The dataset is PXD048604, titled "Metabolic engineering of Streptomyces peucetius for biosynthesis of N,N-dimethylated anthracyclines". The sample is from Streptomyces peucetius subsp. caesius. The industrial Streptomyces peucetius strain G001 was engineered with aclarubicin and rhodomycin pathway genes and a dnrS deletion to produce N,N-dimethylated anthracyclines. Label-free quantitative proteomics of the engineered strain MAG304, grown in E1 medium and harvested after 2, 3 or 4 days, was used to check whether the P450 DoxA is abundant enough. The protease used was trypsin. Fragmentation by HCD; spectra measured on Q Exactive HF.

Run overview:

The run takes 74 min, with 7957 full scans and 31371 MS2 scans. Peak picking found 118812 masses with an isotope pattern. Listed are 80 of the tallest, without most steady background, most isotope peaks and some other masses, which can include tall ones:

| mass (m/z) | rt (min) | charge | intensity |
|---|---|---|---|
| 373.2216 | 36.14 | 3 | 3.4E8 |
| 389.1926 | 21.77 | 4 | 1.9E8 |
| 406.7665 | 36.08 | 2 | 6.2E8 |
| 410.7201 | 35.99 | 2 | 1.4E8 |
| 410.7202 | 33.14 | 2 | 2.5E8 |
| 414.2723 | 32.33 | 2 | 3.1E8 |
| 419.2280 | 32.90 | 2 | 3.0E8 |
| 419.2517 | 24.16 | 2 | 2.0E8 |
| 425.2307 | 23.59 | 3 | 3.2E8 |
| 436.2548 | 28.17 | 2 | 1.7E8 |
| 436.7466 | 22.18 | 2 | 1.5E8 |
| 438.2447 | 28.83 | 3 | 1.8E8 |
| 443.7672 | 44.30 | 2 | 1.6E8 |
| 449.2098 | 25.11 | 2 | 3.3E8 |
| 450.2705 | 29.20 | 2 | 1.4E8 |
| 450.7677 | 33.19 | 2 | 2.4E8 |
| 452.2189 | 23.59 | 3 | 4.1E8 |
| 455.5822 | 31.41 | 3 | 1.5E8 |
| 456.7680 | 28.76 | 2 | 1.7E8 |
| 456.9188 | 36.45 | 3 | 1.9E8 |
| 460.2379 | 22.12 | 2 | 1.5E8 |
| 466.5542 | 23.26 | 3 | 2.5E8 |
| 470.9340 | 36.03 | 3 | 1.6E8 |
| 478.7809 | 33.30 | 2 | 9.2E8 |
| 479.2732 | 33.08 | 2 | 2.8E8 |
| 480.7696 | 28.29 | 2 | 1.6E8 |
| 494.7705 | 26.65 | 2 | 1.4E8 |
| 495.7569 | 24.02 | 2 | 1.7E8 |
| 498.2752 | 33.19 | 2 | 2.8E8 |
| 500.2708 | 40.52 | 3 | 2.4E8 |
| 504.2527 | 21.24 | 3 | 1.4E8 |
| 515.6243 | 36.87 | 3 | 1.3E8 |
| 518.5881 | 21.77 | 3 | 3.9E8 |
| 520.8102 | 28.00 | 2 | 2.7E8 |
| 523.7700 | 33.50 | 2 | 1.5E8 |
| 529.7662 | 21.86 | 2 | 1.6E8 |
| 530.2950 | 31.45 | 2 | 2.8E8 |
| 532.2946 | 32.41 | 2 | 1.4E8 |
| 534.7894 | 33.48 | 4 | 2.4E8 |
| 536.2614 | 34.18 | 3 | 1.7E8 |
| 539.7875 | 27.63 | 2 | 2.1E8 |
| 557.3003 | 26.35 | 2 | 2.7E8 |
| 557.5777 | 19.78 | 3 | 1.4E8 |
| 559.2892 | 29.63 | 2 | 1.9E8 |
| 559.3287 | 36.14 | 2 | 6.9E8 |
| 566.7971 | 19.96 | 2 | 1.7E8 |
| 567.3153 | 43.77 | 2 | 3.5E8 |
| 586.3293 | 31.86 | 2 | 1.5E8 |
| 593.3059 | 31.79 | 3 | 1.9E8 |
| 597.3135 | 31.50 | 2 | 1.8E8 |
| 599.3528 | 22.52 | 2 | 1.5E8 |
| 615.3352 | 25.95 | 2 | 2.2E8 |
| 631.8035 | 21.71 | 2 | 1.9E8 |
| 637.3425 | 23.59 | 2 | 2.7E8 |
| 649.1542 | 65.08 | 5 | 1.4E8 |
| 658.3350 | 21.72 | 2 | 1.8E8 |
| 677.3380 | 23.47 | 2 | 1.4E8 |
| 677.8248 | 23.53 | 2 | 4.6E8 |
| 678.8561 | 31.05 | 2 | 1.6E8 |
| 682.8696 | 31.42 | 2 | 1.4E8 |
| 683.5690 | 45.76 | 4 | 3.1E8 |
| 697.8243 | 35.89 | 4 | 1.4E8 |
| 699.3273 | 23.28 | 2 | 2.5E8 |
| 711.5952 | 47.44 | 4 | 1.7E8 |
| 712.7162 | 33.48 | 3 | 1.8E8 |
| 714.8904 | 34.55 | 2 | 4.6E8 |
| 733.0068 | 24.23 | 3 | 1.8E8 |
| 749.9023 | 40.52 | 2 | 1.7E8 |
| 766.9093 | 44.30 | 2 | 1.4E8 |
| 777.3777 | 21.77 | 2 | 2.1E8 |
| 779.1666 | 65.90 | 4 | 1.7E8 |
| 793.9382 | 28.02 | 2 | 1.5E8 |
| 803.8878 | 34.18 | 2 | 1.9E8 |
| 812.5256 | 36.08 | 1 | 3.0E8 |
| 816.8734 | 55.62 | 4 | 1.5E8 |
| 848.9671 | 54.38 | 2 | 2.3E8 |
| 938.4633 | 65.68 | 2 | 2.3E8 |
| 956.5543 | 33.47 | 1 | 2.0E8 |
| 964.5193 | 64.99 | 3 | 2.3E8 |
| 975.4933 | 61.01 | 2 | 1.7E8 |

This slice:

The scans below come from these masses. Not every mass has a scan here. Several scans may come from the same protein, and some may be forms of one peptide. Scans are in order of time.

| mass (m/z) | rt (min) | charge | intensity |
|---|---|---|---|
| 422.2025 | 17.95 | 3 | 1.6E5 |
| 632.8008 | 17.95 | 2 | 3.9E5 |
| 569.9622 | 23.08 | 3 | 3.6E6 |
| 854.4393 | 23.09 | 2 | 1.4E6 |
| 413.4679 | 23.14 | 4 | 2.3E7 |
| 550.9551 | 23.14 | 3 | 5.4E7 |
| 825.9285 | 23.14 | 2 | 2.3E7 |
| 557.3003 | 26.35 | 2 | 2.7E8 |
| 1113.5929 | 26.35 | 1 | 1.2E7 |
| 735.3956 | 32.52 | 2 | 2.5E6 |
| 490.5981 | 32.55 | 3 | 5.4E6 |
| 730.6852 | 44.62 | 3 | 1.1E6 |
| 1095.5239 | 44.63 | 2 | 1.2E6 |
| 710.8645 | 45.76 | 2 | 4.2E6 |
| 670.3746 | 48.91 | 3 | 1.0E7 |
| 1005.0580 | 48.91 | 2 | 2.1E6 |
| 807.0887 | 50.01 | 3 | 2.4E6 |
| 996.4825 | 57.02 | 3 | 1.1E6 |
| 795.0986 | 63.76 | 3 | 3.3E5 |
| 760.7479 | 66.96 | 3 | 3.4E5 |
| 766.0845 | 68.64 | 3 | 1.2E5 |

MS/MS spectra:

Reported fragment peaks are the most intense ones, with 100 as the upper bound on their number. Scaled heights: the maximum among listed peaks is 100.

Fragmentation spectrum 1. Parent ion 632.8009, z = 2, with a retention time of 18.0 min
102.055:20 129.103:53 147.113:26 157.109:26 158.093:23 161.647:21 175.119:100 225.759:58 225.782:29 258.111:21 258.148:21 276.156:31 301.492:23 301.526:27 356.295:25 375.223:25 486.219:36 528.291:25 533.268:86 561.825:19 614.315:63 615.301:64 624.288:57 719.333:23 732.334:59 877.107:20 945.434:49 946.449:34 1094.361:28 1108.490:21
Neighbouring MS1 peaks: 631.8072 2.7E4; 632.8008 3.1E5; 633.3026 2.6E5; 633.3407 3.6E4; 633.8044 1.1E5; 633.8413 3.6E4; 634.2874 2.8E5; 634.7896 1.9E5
Putative peptide: RYPEADGTAER
Assignment confidence: firm
Could also be: none close
Annotation:
102.06,imm E
157.11,y1-18
158.09,y1-17
175.12,y1
533.27,y5
624.29,p-17^2+
719.33,y7
732.33,b6
945.43,y9
1108.49,y10

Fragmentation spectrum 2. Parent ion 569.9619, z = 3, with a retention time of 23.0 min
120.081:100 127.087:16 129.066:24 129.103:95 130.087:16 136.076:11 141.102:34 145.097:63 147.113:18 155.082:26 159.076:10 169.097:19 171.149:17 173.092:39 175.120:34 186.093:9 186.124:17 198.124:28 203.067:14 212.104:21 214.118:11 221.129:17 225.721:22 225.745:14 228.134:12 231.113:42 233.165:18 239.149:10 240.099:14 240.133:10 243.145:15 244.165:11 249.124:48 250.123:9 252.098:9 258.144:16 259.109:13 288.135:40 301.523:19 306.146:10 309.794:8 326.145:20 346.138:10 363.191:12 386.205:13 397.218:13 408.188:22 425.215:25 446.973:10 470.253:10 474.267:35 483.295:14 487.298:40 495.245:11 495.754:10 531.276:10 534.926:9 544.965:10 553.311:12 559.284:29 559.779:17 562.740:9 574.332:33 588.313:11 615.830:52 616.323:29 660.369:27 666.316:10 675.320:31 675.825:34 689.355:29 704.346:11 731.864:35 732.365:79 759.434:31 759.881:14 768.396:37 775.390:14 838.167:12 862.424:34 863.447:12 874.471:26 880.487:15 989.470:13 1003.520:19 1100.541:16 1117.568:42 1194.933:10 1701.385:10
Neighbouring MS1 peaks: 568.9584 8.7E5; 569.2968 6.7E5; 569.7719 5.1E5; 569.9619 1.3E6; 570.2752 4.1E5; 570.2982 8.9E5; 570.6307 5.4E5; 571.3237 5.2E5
Putative peptide: ATGTFLNEDK[Carbamidomethyl]SPSRK
Assignment confidence: tentative
Could also be: ATGTFLNED[Carbamidomethyl]KSPSRK (speculative)
Localization is not certain.
Annotation, assuming the first:
120.08,imm F
129.10,y1-18
130.09,y1-17
145.10,a2
147.11,y1
155.08,b2-18
173.09,b2
212.10,b3-18
288.14,internal GTF-18
306.15,internal GTF
487.30,y4
559.28,y9^2+
574.33,y5
615.83,y10^2+
689.36,y11^2+
759.88,y13-17^2+
768.40,y13^2+
874.47,y7
1003.52,y8
1100.54,y9-17
1117.57,y9

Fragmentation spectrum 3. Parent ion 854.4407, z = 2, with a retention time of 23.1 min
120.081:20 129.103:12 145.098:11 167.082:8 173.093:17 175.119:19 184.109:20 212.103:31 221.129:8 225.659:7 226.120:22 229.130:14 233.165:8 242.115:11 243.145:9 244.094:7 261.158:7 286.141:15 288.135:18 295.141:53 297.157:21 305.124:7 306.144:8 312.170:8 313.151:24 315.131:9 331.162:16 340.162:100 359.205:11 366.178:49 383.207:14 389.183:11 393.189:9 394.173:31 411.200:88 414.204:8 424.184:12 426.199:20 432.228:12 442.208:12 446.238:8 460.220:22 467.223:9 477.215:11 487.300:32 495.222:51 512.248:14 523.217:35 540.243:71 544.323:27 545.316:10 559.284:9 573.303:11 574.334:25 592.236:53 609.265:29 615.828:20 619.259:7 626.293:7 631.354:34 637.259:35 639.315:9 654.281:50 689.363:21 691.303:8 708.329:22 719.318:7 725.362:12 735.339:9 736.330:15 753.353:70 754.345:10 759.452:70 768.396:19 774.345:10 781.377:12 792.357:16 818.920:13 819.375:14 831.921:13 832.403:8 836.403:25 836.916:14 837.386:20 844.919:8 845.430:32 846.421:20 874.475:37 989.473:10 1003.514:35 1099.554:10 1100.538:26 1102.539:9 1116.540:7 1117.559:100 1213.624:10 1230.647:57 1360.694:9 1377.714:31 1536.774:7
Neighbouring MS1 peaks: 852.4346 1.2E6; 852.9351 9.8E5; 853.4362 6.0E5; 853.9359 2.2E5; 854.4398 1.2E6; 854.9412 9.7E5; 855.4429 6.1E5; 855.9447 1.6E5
Putative peptide: ATGTFLNEDK[Carbamidomethyl]SPSRK
Assignment confidence: fair
Could also be: none close
Annotation:
120.08,imm F
129.10,y1-18
145.10,a2
173.09,b2
212.10,b3-18
288.14,internal GTF-18
306.14,internal GTF
313.15,b4-18
331.16,b4
460.22,b5-18
487.30,y4
559.28,y9^2+
573.30,b6-18
574.33,y5
615.83,y10^2+
689.36,y11^2+
759.45,y6
768.40,y13^2+
781.38,b14^2+
818.92,y14^2+
845.43,p-18^2+
874.48,y7
1003.51,y8
1099.55,y9-18
1100.54,y9-17
1116.54,b10-18
1117.56,y9
1213.62,y10-17
1230.65,y10
1360.69,y11-17
1377.71,y11

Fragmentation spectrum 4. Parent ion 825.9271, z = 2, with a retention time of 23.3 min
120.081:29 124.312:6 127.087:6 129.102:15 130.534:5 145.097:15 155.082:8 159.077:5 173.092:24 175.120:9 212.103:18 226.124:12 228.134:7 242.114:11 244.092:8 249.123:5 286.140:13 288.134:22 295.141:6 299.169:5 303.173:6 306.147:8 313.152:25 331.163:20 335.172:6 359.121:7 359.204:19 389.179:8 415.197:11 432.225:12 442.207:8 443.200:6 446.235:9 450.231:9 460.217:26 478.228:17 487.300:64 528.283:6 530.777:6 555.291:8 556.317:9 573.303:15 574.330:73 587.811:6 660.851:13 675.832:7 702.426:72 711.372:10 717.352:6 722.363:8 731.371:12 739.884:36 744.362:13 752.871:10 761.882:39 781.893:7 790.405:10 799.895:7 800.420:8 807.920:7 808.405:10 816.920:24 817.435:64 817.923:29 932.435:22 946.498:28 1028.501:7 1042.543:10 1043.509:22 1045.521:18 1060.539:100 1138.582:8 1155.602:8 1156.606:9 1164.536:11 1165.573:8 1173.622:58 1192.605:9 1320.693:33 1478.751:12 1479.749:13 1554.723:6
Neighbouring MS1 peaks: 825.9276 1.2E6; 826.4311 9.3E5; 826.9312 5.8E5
Putative peptide: ATGTFLNEDKSPSRK
Assignment confidence: firm
Could also be: none close
Annotation:
120.08,imm F
129.10,y1-18
145.10,a2
155.08,b2-18
159.08,internal TG
173.09,b2
212.10,b3-18
228.13,internal LN
244.09,internal NE
249.12,internal TF
288.13,internal GTF-18
306.15,internal GTF
313.15,b4-18
331.16,b4
359.12,internal NED
450.23,a5
460.22,b5-18
478.23,b5
487.30,y4
530.78,y9^2+
556.32,y5-18
573.30,b6-18
574.33,y5
660.85,y11^2+
702.43,y6
711.37,y12^2+
731.37,y13-17^2+
739.88,y13^2+
744.36,b14-17^2+
752.87,b14^2+
781.89,y14-17^2+
790.41,y14^2+
800.42,y7-17
816.92,p-18^2+
946.50,y8
1043.51,y9-17
1060.54,y9
1155.60,y10-18
1156.61,y10-17
1173.62,y10
1320.69,y11
1478.75,y13
1479.75,y13 isotope

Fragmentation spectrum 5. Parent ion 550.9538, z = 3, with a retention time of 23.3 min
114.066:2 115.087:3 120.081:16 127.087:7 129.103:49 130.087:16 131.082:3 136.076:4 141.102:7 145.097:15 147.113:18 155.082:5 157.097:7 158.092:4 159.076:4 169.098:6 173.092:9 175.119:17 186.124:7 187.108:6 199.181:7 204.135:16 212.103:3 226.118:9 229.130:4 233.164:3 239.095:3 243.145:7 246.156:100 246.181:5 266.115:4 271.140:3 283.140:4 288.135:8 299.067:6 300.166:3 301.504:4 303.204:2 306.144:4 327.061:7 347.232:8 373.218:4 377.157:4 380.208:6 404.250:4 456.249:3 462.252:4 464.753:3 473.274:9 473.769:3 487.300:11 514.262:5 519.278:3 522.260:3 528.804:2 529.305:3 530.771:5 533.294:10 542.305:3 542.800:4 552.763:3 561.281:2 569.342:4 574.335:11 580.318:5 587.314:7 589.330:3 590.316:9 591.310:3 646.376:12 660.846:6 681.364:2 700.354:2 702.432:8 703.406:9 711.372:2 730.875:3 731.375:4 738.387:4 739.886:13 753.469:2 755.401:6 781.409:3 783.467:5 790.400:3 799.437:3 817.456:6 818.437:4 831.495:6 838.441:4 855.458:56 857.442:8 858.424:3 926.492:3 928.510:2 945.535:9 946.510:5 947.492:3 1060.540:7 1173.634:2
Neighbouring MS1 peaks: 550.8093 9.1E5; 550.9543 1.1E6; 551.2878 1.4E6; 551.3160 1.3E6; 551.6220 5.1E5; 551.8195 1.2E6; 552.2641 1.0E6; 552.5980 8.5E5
The same neutral mass as scan 4, at another charge and at about the same time. Recurring here: scan 4's y8, y9, y9^2+, y10, y11^2+, y12^2+, y13^2+ and y14^2+.
Putative peptide: ATGTFLNEDKSPSRK
Assignment confidence: firm
Could also be: none close
Annotation:
120.08,imm F
129.10,y1-18
130.09,y1-17
145.10,a2
147.11,y1
155.08,b2-18
173.09,b2
212.10,b3-18
288.14,internal GTF-18
306.14,internal GTF
373.22,y3-17
464.75,y8-18^2+
487.30,y4
522.26,y9-17^2+
530.77,y9^2+
574.34,y5
587.31,y10^2+
591.31,b6
660.85,y11^2+
702.43,y6
711.37,y12^2+
730.88,y13-18^2+
731.38,y13-17^2+
739.89,y13^2+
781.41,y14-18^2+
790.40,y14^2+
799.44,y7-18
817.46,y7
946.51,y8
1060.54,y9
1173.63,y10

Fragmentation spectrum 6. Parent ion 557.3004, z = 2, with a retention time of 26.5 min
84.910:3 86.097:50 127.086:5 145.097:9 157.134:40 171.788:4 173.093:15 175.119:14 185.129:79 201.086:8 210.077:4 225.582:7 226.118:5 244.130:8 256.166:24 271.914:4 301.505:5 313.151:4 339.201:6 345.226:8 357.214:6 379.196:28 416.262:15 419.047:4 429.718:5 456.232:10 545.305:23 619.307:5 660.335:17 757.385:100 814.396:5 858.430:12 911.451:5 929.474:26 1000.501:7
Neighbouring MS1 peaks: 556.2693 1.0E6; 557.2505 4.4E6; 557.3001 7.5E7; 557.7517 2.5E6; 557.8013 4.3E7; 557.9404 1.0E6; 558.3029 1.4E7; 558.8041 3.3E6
Putative peptide: LAATPDEAVAR
Assignment confidence: firm
Could also be: none close
Annotation:
86.10,imm L/I
145.10,internal AT-28
157.13,a2
173.09,internal AT
175.12,y1
185.13,b2
201.09,internal EA
226.12,internal AAT-18
244.13,internal AAT
256.17,b3
339.20,b4-18
345.23,y3
357.21,b4
379.20,y7^2+
416.26,y4
429.72,y8^2+
456.23,y9-18^2+
545.31,y5
660.34,y6
757.39,y7
858.43,y8
911.45,y9-18
929.47,y9
1000.50,y10

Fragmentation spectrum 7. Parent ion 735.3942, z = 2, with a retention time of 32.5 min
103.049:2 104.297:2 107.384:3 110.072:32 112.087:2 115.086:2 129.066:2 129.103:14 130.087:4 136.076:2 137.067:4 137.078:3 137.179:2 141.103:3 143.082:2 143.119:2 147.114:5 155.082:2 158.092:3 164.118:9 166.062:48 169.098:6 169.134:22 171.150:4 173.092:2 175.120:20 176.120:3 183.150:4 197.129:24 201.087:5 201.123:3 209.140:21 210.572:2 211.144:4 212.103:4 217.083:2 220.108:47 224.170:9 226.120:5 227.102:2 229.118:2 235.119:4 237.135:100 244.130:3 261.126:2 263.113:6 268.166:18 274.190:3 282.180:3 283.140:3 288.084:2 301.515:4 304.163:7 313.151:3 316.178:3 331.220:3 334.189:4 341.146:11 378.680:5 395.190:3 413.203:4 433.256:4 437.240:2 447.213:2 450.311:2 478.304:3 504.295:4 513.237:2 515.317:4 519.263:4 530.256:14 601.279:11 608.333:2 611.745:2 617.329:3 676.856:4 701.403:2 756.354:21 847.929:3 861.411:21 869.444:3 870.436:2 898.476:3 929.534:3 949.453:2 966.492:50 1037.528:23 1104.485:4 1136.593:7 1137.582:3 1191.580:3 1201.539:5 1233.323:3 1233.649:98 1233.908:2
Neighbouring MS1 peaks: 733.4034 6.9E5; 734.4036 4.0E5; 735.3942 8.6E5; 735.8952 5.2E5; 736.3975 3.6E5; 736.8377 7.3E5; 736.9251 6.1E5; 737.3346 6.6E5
Putative peptide: VHPVAPLPEPEER
Assignment confidence: firm
Could also be: none close
Annotation:
110.07,imm H
112.09,imm R-17
141.10,internal AP-28
158.09,y1-17
169.10,internal AP
169.13,internal PV-28
175.12,y1
183.15,internal PL-28
197.13,internal PV
209.14,a2
211.14,internal PL
227.10,internal PE
235.12,internal HP
237.14,b2
268.17,internal PVA
282.18,internal APL
304.16,y2
316.18,b3-18
334.19,b3
378.68,y6^2+
433.26,b4
437.24,internal PLPE
478.30,internal PVAPL
504.30,b5
513.24,y4-17
519.26,y9^2+
530.26,y4
617.33,y11^2+
676.86,y12-18^2+
756.35,y6
869.44,y7
949.45,y8-17
966.49,y8
1037.53,y9
1136.59,y10
1233.65,y11

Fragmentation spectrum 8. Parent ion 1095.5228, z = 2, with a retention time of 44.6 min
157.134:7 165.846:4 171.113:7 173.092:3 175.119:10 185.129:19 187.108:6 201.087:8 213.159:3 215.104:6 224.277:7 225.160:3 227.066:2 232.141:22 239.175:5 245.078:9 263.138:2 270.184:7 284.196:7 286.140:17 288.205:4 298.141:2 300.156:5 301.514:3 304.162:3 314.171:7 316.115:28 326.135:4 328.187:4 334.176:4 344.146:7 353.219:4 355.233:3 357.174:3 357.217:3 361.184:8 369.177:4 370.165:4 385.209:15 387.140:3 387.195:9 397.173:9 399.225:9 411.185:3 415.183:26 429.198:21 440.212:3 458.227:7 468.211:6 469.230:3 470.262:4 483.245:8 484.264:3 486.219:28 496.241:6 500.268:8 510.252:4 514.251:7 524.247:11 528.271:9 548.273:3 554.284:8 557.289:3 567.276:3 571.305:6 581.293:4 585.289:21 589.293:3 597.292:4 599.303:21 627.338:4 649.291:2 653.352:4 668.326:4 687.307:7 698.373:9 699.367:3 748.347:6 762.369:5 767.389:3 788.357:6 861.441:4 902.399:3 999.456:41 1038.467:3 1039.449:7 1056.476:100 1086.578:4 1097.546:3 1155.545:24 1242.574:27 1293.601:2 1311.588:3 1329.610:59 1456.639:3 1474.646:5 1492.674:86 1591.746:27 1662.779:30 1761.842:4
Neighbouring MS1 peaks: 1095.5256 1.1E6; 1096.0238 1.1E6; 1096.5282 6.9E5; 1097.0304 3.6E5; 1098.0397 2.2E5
Putative peptide: IAEDVAVYSSVGPNTYYEGR
Assignment confidence: firm
Could also be: none close
Annotation:
157.13,a2
171.11,internal VA
173.09,internal AE-28
175.12,y1
185.13,b2
187.11,internal SV
201.09,internal AE
215.10,internal DV
227.07,internal ED-18
232.14,y2
245.08,internal ED
263.14,internal VY
270.18,internal VAV
286.14,internal DVA
314.17,b3
316.12,internal AED
326.14,internal EDV-18
334.18,internal AVY
344.15,internal EDV
361.18,y3
385.21,internal DVAV
411.19,b4-18
415.18,internal AEDV
429.20,b4
510.25,b5-18
524.25,y4
528.27,b5
571.31,a6
581.29,b6-18
599.30,b6
687.31,y5
698.37,b7
788.36,y6
861.44,b8
902.40,y7
999.46,y8
1038.47,y9-18
1039.45,y9-17
1056.48,y9
1155.55,y10
1242.57,y11
1311.59,y12-18
1329.61,y12
1492.67,y13
1591.75,y14
1662.78,y15
1761.84,y16

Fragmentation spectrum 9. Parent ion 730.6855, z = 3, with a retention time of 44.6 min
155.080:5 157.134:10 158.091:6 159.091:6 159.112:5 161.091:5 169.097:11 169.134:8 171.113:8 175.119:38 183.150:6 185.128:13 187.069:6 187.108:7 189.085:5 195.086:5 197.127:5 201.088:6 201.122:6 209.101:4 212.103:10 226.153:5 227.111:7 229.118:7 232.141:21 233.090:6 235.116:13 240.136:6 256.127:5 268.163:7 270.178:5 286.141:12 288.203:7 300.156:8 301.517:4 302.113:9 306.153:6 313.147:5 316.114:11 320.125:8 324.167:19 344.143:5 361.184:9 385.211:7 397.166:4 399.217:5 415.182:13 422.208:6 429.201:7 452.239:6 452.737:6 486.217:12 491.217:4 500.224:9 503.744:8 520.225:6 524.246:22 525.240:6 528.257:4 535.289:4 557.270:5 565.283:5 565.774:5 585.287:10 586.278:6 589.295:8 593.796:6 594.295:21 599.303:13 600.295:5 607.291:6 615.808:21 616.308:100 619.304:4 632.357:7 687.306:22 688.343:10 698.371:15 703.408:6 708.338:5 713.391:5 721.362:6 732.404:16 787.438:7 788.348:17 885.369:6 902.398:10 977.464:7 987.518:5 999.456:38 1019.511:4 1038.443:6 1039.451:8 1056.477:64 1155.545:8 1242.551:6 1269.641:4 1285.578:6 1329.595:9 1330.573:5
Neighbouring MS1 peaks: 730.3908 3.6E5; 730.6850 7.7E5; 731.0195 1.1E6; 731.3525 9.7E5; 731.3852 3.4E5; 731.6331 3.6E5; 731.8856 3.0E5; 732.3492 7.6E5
Same neutral mass as scan 8, at another charge and at about the same time. The peaks in common include that scan's y4, y5, y6, y7, y8, y9, y10 and y12.
Putative peptide: IAEDVAVYSSVGPNTYYEGR
Assignment confidence: firm
Could also be: none close
Annotation:
157.13,a2
158.09,y1-17
175.12,y1
185.13,b2
232.14,y2
286.14,internal DVA
316.11,internal AED
344.14,internal EDV
361.18,y3
385.21,internal DVAV
415.18,internal AEDV
429.20,b4
491.22,y8-18^2+
500.22,y8^2+
520.23,y9-17^2+
524.25,y4
528.26,b5
599.30,b6
687.31,y5
698.37,b7
788.35,y6
885.37,y7-17
902.40,y7
999.46,y8
1039.45,y9-17
1056.48,y9
1155.55,y10
1329.60,y12

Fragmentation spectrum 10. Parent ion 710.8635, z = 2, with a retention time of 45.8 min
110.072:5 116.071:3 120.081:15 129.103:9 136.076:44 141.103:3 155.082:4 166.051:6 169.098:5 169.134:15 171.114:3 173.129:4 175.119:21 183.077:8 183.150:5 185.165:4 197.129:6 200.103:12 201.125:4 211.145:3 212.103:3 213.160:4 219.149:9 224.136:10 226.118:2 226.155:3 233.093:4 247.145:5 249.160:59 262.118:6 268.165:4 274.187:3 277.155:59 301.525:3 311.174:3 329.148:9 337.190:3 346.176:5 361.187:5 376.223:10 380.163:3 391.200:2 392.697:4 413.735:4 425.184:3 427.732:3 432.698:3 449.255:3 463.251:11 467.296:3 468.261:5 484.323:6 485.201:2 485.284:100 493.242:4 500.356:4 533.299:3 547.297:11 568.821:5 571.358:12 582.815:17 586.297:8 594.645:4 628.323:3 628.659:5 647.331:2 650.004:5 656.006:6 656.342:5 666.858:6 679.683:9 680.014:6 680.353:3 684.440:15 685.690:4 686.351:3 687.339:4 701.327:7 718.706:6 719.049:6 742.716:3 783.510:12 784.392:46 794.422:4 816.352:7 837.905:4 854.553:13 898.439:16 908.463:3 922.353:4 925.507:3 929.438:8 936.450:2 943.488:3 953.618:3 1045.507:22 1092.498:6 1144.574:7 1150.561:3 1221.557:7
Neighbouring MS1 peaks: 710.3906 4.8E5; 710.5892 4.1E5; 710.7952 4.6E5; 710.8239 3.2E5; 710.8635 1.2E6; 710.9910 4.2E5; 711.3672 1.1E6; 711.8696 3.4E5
Putative peptide: YLVFNPSDPNVR
Assignment confidence: firm
Could also be: none close
Annotation:
120.08,imm F
136.08,imm Y
175.12,y1
185.17,internal LV-28
212.10,internal NP
213.16,internal LV
219.15,internal VF-28
247.15,internal VF
249.16,a2
262.12,internal FN
274.19,y2
277.16,b2
311.17,internal PNV
361.19,internal VFN
376.22,b3
392.70,y7^2+
468.26,y4-17
485.28,y4
687.34,y6
784.39,y7
898.44,y8
936.45,b8
1045.51,y9
1144.57,y10

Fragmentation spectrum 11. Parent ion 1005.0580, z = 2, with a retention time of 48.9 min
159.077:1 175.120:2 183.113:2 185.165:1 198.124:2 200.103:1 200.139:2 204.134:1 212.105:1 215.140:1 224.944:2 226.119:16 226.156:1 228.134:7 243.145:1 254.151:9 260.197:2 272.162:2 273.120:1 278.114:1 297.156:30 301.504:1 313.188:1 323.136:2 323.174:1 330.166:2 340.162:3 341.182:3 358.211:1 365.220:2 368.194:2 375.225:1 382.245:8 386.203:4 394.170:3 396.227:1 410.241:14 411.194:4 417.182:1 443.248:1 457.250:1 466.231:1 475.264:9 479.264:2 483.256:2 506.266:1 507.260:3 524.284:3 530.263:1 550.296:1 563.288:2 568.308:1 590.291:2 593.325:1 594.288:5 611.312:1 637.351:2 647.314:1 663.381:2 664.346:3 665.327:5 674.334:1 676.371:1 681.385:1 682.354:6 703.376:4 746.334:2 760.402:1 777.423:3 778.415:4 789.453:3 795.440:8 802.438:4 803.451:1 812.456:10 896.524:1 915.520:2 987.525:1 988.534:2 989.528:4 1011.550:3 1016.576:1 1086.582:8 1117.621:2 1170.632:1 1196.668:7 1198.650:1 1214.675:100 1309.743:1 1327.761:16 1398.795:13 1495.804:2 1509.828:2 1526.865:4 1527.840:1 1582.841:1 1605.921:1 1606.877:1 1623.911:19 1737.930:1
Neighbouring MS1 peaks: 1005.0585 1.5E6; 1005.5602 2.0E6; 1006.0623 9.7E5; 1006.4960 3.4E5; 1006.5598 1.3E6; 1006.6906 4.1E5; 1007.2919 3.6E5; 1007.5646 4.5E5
Putative peptide: GTLNPQAIPTTIVLDRDGK
Assignment confidence: firm
Could also be: none close
Annotation:
159.08,b2
198.12,internal PQ-28
200.10,internal QA
200.14,internal LN-28
204.13,y2
212.11,internal NP
215.14,internal TL
226.12,internal PQ
228.13,internal LN
254.15,b3-18
272.16,b3
297.16,internal PQA
313.19,internal QAI
340.16,internal NPQ
358.21,a4
368.19,b4-18
386.20,b4
410.24,internal PQAI
457.25,y4-18
466.23,b5-17
475.26,y4
483.26,b5
590.29,y5
594.29,b6-17
611.31,b6
664.35,b7-18
665.33,b7-17
682.35,b7
703.38,y6
777.42,b8-18
778.42,b8-17
795.44,b8
802.44,y7
803.45,y15-18^2+
812.46,y15^2+
915.52,y8
1016.58,y9
1117.62,y10
1196.67,y11-18
1214.68,y11
1309.74,y12-18
1327.76,y12
1398.80,y13
1509.83,y14-17
1526.87,y14
1606.88,y15-17
1623.91,y15
1737.93,y16

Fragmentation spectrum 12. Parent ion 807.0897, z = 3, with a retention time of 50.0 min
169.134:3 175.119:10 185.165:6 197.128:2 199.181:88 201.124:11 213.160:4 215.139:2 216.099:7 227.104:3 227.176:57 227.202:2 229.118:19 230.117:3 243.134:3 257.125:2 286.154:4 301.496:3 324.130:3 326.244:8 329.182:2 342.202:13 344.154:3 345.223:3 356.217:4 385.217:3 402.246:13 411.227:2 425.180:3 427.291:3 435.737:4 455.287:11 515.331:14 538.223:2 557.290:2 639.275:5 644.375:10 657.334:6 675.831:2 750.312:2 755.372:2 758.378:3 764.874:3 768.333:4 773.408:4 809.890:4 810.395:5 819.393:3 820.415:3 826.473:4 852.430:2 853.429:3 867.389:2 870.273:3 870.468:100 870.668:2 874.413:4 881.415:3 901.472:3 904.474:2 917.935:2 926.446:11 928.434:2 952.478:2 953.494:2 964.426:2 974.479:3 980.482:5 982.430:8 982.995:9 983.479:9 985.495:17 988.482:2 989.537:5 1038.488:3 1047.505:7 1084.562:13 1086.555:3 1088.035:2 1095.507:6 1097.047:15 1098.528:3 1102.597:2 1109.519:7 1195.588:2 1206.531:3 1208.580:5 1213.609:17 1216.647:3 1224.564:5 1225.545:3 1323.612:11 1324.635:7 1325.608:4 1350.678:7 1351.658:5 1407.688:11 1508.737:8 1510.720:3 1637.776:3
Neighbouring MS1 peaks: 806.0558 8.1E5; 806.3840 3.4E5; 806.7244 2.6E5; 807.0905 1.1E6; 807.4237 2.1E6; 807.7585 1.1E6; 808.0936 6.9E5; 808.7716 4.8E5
Putative peptide: IIVELSQQTGHEVDPEELGGLR
Assignment confidence: firm
Could also be: none close
Annotation:
175.12,y1
185.17,internal IV-28
199.18,a2
201.12,internal LS
213.16,internal IV
215.14,internal EL-28
216.10,internal SQ
227.10,internal PE
227.18,b2
229.12,internal VE
243.13,internal EL
257.13,internal QQ
324.13,internal GHE
326.24,b3
329.18,internal LSQ
342.20,internal IVE
344.15,internal SQQ
345.22,y3
385.22,y4-17
402.25,y4
425.18,internal TGHE
427.29,a4
435.74,y8^2+
455.29,b4
515.33,y5
644.38,y6
675.83,y12^2+
773.41,y7
809.89,y15-18^2+
810.40,y15-17^2+
870.47,y8
874.41,y16-17^2+
917.94,y17-17^2+
926.45,y17^2+
974.48,y18-17^2+
983.00,y18^2+
985.50,y9
1047.51,y19^2+
1084.56,y10
1088.04,y20-18^2+
1097.05,y20^2+
1195.59,y11-18
1213.61,y11
1350.68,y12
1407.69,y13
1508.74,y14

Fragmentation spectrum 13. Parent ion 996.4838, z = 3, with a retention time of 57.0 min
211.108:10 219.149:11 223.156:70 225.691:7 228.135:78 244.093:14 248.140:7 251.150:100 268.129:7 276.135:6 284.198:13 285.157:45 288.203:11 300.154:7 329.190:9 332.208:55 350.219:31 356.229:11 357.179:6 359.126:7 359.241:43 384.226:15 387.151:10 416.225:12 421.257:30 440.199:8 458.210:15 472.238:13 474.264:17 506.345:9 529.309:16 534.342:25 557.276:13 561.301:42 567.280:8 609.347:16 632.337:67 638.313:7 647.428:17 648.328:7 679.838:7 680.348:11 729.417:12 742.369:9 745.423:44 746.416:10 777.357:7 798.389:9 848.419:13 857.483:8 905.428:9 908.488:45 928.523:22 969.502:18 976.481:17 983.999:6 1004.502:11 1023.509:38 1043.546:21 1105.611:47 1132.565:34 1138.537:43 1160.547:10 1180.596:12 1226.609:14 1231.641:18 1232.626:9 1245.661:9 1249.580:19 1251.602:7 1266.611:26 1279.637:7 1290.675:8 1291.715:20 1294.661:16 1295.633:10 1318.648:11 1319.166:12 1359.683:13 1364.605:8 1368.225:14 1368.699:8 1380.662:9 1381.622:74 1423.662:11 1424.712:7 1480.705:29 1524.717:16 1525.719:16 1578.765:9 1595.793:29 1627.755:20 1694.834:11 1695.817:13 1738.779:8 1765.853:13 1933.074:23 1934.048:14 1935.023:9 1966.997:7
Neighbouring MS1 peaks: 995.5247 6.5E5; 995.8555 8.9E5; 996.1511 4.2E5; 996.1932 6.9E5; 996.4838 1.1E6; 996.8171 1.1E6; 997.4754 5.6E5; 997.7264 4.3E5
Putative peptide: NIGVAEAKGEYVQFVDQDDYLASDALR selected as M+1
Assignment confidence: fair
Could also be: NIGVAEAKGEYVQ[Deamidated]FVDQDDYLASDALR (speculative)
Either deamidation, or the instrument picked a heavier isotope.
Annotation, assuming the first:
211.11,b2-17
228.14,b2
244.09,internal DQ
248.14,internal QF-28
268.13,b3-17
276.14,internal QF
285.16,b3
288.20,y2
300.15,internal VAE
356.23,a4
357.18,internal GVAE
359.24,y3
384.23,b4
474.26,y4
561.30,y5
567.28,b6-17
632.34,y6
638.31,b7-17
680.35,b13^2+
745.42,y7
908.49,y8
969.50,b10
1023.51,y9
1132.57,b11
1138.54,y10
1231.64,b12
1249.58,y11-17
1266.61,y11
1359.68,b13
1364.61,y12-17
1381.62,y12
1480.71,y13
1627.76,y14
1738.78,y15-17

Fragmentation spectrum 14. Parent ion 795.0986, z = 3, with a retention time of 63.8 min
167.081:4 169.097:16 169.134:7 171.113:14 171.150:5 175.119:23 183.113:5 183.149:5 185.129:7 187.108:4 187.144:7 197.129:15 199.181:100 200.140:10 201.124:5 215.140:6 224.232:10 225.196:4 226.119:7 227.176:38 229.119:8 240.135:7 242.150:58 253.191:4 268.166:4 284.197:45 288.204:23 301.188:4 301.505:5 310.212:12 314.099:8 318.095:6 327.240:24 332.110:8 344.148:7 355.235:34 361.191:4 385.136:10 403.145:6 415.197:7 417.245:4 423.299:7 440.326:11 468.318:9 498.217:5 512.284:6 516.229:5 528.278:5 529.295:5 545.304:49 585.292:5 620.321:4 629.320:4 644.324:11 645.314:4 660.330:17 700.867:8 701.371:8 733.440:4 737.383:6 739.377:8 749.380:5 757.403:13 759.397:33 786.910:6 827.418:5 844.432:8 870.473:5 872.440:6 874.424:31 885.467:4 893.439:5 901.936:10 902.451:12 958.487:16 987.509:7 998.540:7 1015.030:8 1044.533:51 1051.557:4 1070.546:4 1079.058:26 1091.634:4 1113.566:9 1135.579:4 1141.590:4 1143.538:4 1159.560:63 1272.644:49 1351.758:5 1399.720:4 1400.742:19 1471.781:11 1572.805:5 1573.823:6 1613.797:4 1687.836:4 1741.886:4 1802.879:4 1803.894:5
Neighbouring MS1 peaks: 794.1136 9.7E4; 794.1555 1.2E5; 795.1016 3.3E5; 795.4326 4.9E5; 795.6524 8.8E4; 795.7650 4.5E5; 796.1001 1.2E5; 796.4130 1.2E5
Putative peptide: LLGALLDDTAKIDGLDVDQELR
Assignment confidence: firm
Could also be: none close
Annotation:
171.11,internal LG
175.12,y1
185.13,internal AL
199.18,a2
200.14,internal AK
201.12,internal LD-28
227.18,b2
229.12,internal LD
242.15,internal LGA
284.20,b3
288.20,y2
301.19,internal TAK
314.10,internal DDT-18
327.24,a4
332.11,internal DDT
344.15,internal LDD
355.24,b4
403.15,internal DDTA
417.25,y3
440.33,a5
468.32,b5
528.28,y4-17
545.30,y4
660.33,y5
700.87,y12^2+
701.37,y12^2+ isotope
757.40,y21^3+
759.40,y6
786.91,y14^2+
844.43,y15^2+
874.42,y7
893.44,y16-17^2+
901.94,y16^2+
958.49,y17^2+
987.51,y8
1015.03,y18^2+
1044.53,y9
1070.55,y20-17^2+
1079.06,y20^2+
1159.56,y10
1272.64,y11
1400.74,y12
1471.78,y13
1572.81,y14
1687.84,y15
1802.88,y16
1803.89,y16 isotope

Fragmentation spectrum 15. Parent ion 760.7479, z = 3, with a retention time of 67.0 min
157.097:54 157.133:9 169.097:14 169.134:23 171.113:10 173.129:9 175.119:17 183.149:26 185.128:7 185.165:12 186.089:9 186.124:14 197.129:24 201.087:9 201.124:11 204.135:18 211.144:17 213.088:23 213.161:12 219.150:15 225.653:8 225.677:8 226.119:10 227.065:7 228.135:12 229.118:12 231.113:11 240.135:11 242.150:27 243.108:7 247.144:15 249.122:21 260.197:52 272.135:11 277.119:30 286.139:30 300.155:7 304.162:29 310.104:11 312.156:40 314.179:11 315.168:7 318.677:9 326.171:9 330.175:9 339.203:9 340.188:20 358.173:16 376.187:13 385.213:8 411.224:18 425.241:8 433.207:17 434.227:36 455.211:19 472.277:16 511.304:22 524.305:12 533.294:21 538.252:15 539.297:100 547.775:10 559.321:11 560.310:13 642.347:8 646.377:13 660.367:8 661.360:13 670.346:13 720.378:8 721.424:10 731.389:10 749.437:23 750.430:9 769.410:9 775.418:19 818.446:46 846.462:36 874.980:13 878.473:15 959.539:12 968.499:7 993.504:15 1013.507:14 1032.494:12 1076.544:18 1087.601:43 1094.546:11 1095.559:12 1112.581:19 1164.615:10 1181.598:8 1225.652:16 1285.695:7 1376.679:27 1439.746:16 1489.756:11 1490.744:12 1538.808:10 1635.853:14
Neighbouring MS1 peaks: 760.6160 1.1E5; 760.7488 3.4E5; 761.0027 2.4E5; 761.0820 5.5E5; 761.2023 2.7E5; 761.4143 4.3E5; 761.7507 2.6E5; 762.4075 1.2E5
Putative peptide: RDPAVPIEDTVGALAELVTEGK
Assignment confidence: good
Could also be: none close
Annotation:
186.12,y2-18
204.14,y2
228.14,internal VGA
242.15,internal GAL
272.14,b2
315.17,y3-18
318.68,b6^2+
340.19,internal PIE
434.23,y4
455.21,internal PIED
533.29,y5
539.30,b5
547.78,b10^2+
646.38,y6
749.44,b7
775.42,y7
846.46,y8
878.47,b8
959.54,y9
993.50,b9
1076.54,b10-18
1087.60,y11
1094.55,b10
1095.56,b10 isotope

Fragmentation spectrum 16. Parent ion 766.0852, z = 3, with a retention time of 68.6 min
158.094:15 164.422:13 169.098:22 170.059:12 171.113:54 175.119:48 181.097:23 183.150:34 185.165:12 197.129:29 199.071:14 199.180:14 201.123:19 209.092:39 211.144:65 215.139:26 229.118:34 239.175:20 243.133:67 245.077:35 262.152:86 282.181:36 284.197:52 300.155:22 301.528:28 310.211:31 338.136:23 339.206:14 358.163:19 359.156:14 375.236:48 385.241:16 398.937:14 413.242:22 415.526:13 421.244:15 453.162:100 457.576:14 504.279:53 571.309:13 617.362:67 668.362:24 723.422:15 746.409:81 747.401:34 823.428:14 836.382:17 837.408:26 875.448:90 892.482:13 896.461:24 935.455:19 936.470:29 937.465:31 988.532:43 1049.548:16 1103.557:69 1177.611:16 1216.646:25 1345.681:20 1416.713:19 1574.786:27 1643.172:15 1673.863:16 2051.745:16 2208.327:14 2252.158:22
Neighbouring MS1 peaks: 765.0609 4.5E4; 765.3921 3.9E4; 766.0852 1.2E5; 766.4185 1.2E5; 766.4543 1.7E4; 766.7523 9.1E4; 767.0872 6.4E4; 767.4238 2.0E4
Putative peptide: GLLEPLVSAAELDLEEIEISR
Assignment confidence: firm
Could also be: none close
Annotation:
158.09,y1-17
171.11,b2
175.12,y1
183.15,internal PL-28
201.12,internal IS
211.14,internal PL
215.14,internal LE-28
229.12,internal LD
243.13,internal LE
262.15,y2
284.20,b3
310.21,internal PLV
358.16,internal ELD
359.16,internal SAAE
375.24,y3
413.24,b4
504.28,y4
617.36,y5
746.41,y6
875.45,y7
988.53,y8
1103.56,y9
1216.65,y10
1345.68,y11
1416.71,y12
1574.79,y14
1673.86,y15

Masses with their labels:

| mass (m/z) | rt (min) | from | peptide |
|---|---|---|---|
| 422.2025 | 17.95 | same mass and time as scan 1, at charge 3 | RYPEADGTAER |
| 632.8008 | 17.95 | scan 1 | RYPEADGTAER |
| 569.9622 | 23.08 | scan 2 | ATGTFLNEDK[Carbamidomethyl]SPSRK (uncertain) |
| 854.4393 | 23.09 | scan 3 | ATGTFLNEDK[Carbamidomethyl]SPSRK (uncertain) |
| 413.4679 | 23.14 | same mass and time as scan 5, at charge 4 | ATGTFLNEDKSPSRK |
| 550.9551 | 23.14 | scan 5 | ATGTFLNEDKSPSRK |
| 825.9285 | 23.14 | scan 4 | ATGTFLNEDKSPSRK |
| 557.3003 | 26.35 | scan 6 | LAATPDEAVAR |
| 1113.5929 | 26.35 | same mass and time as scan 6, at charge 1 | LAATPDEAVAR |
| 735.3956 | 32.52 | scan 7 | VHPVAPLPEPEER |
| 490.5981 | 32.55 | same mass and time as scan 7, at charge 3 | VHPVAPLPEPEER |
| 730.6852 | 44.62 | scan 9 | IAEDVAVYSSVGPNTYYEGR |
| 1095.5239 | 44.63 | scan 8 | IAEDVAVYSSVGPNTYYEGR |
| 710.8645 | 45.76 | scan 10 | YLVFNPSDPNVR |
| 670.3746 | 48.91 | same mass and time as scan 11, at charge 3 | GTLNPQAIPTTIVLDRDGK |
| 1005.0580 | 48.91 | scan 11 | GTLNPQAIPTTIVLDRDGK |
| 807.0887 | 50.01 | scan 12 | IIVELSQQTGHEVDPEELGGLR |
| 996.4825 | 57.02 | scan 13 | NIGVAEAKGEYVQFVDQDDYLASDALR selected as M+1 (uncertain) |
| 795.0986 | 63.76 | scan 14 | LLGALLDDTAKIDGLDVDQELR |
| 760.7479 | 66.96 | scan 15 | RDPAVPIEDTVGALAELVTEGK |
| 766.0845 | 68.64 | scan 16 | GLLEPLVSAAELDLEEIEISR |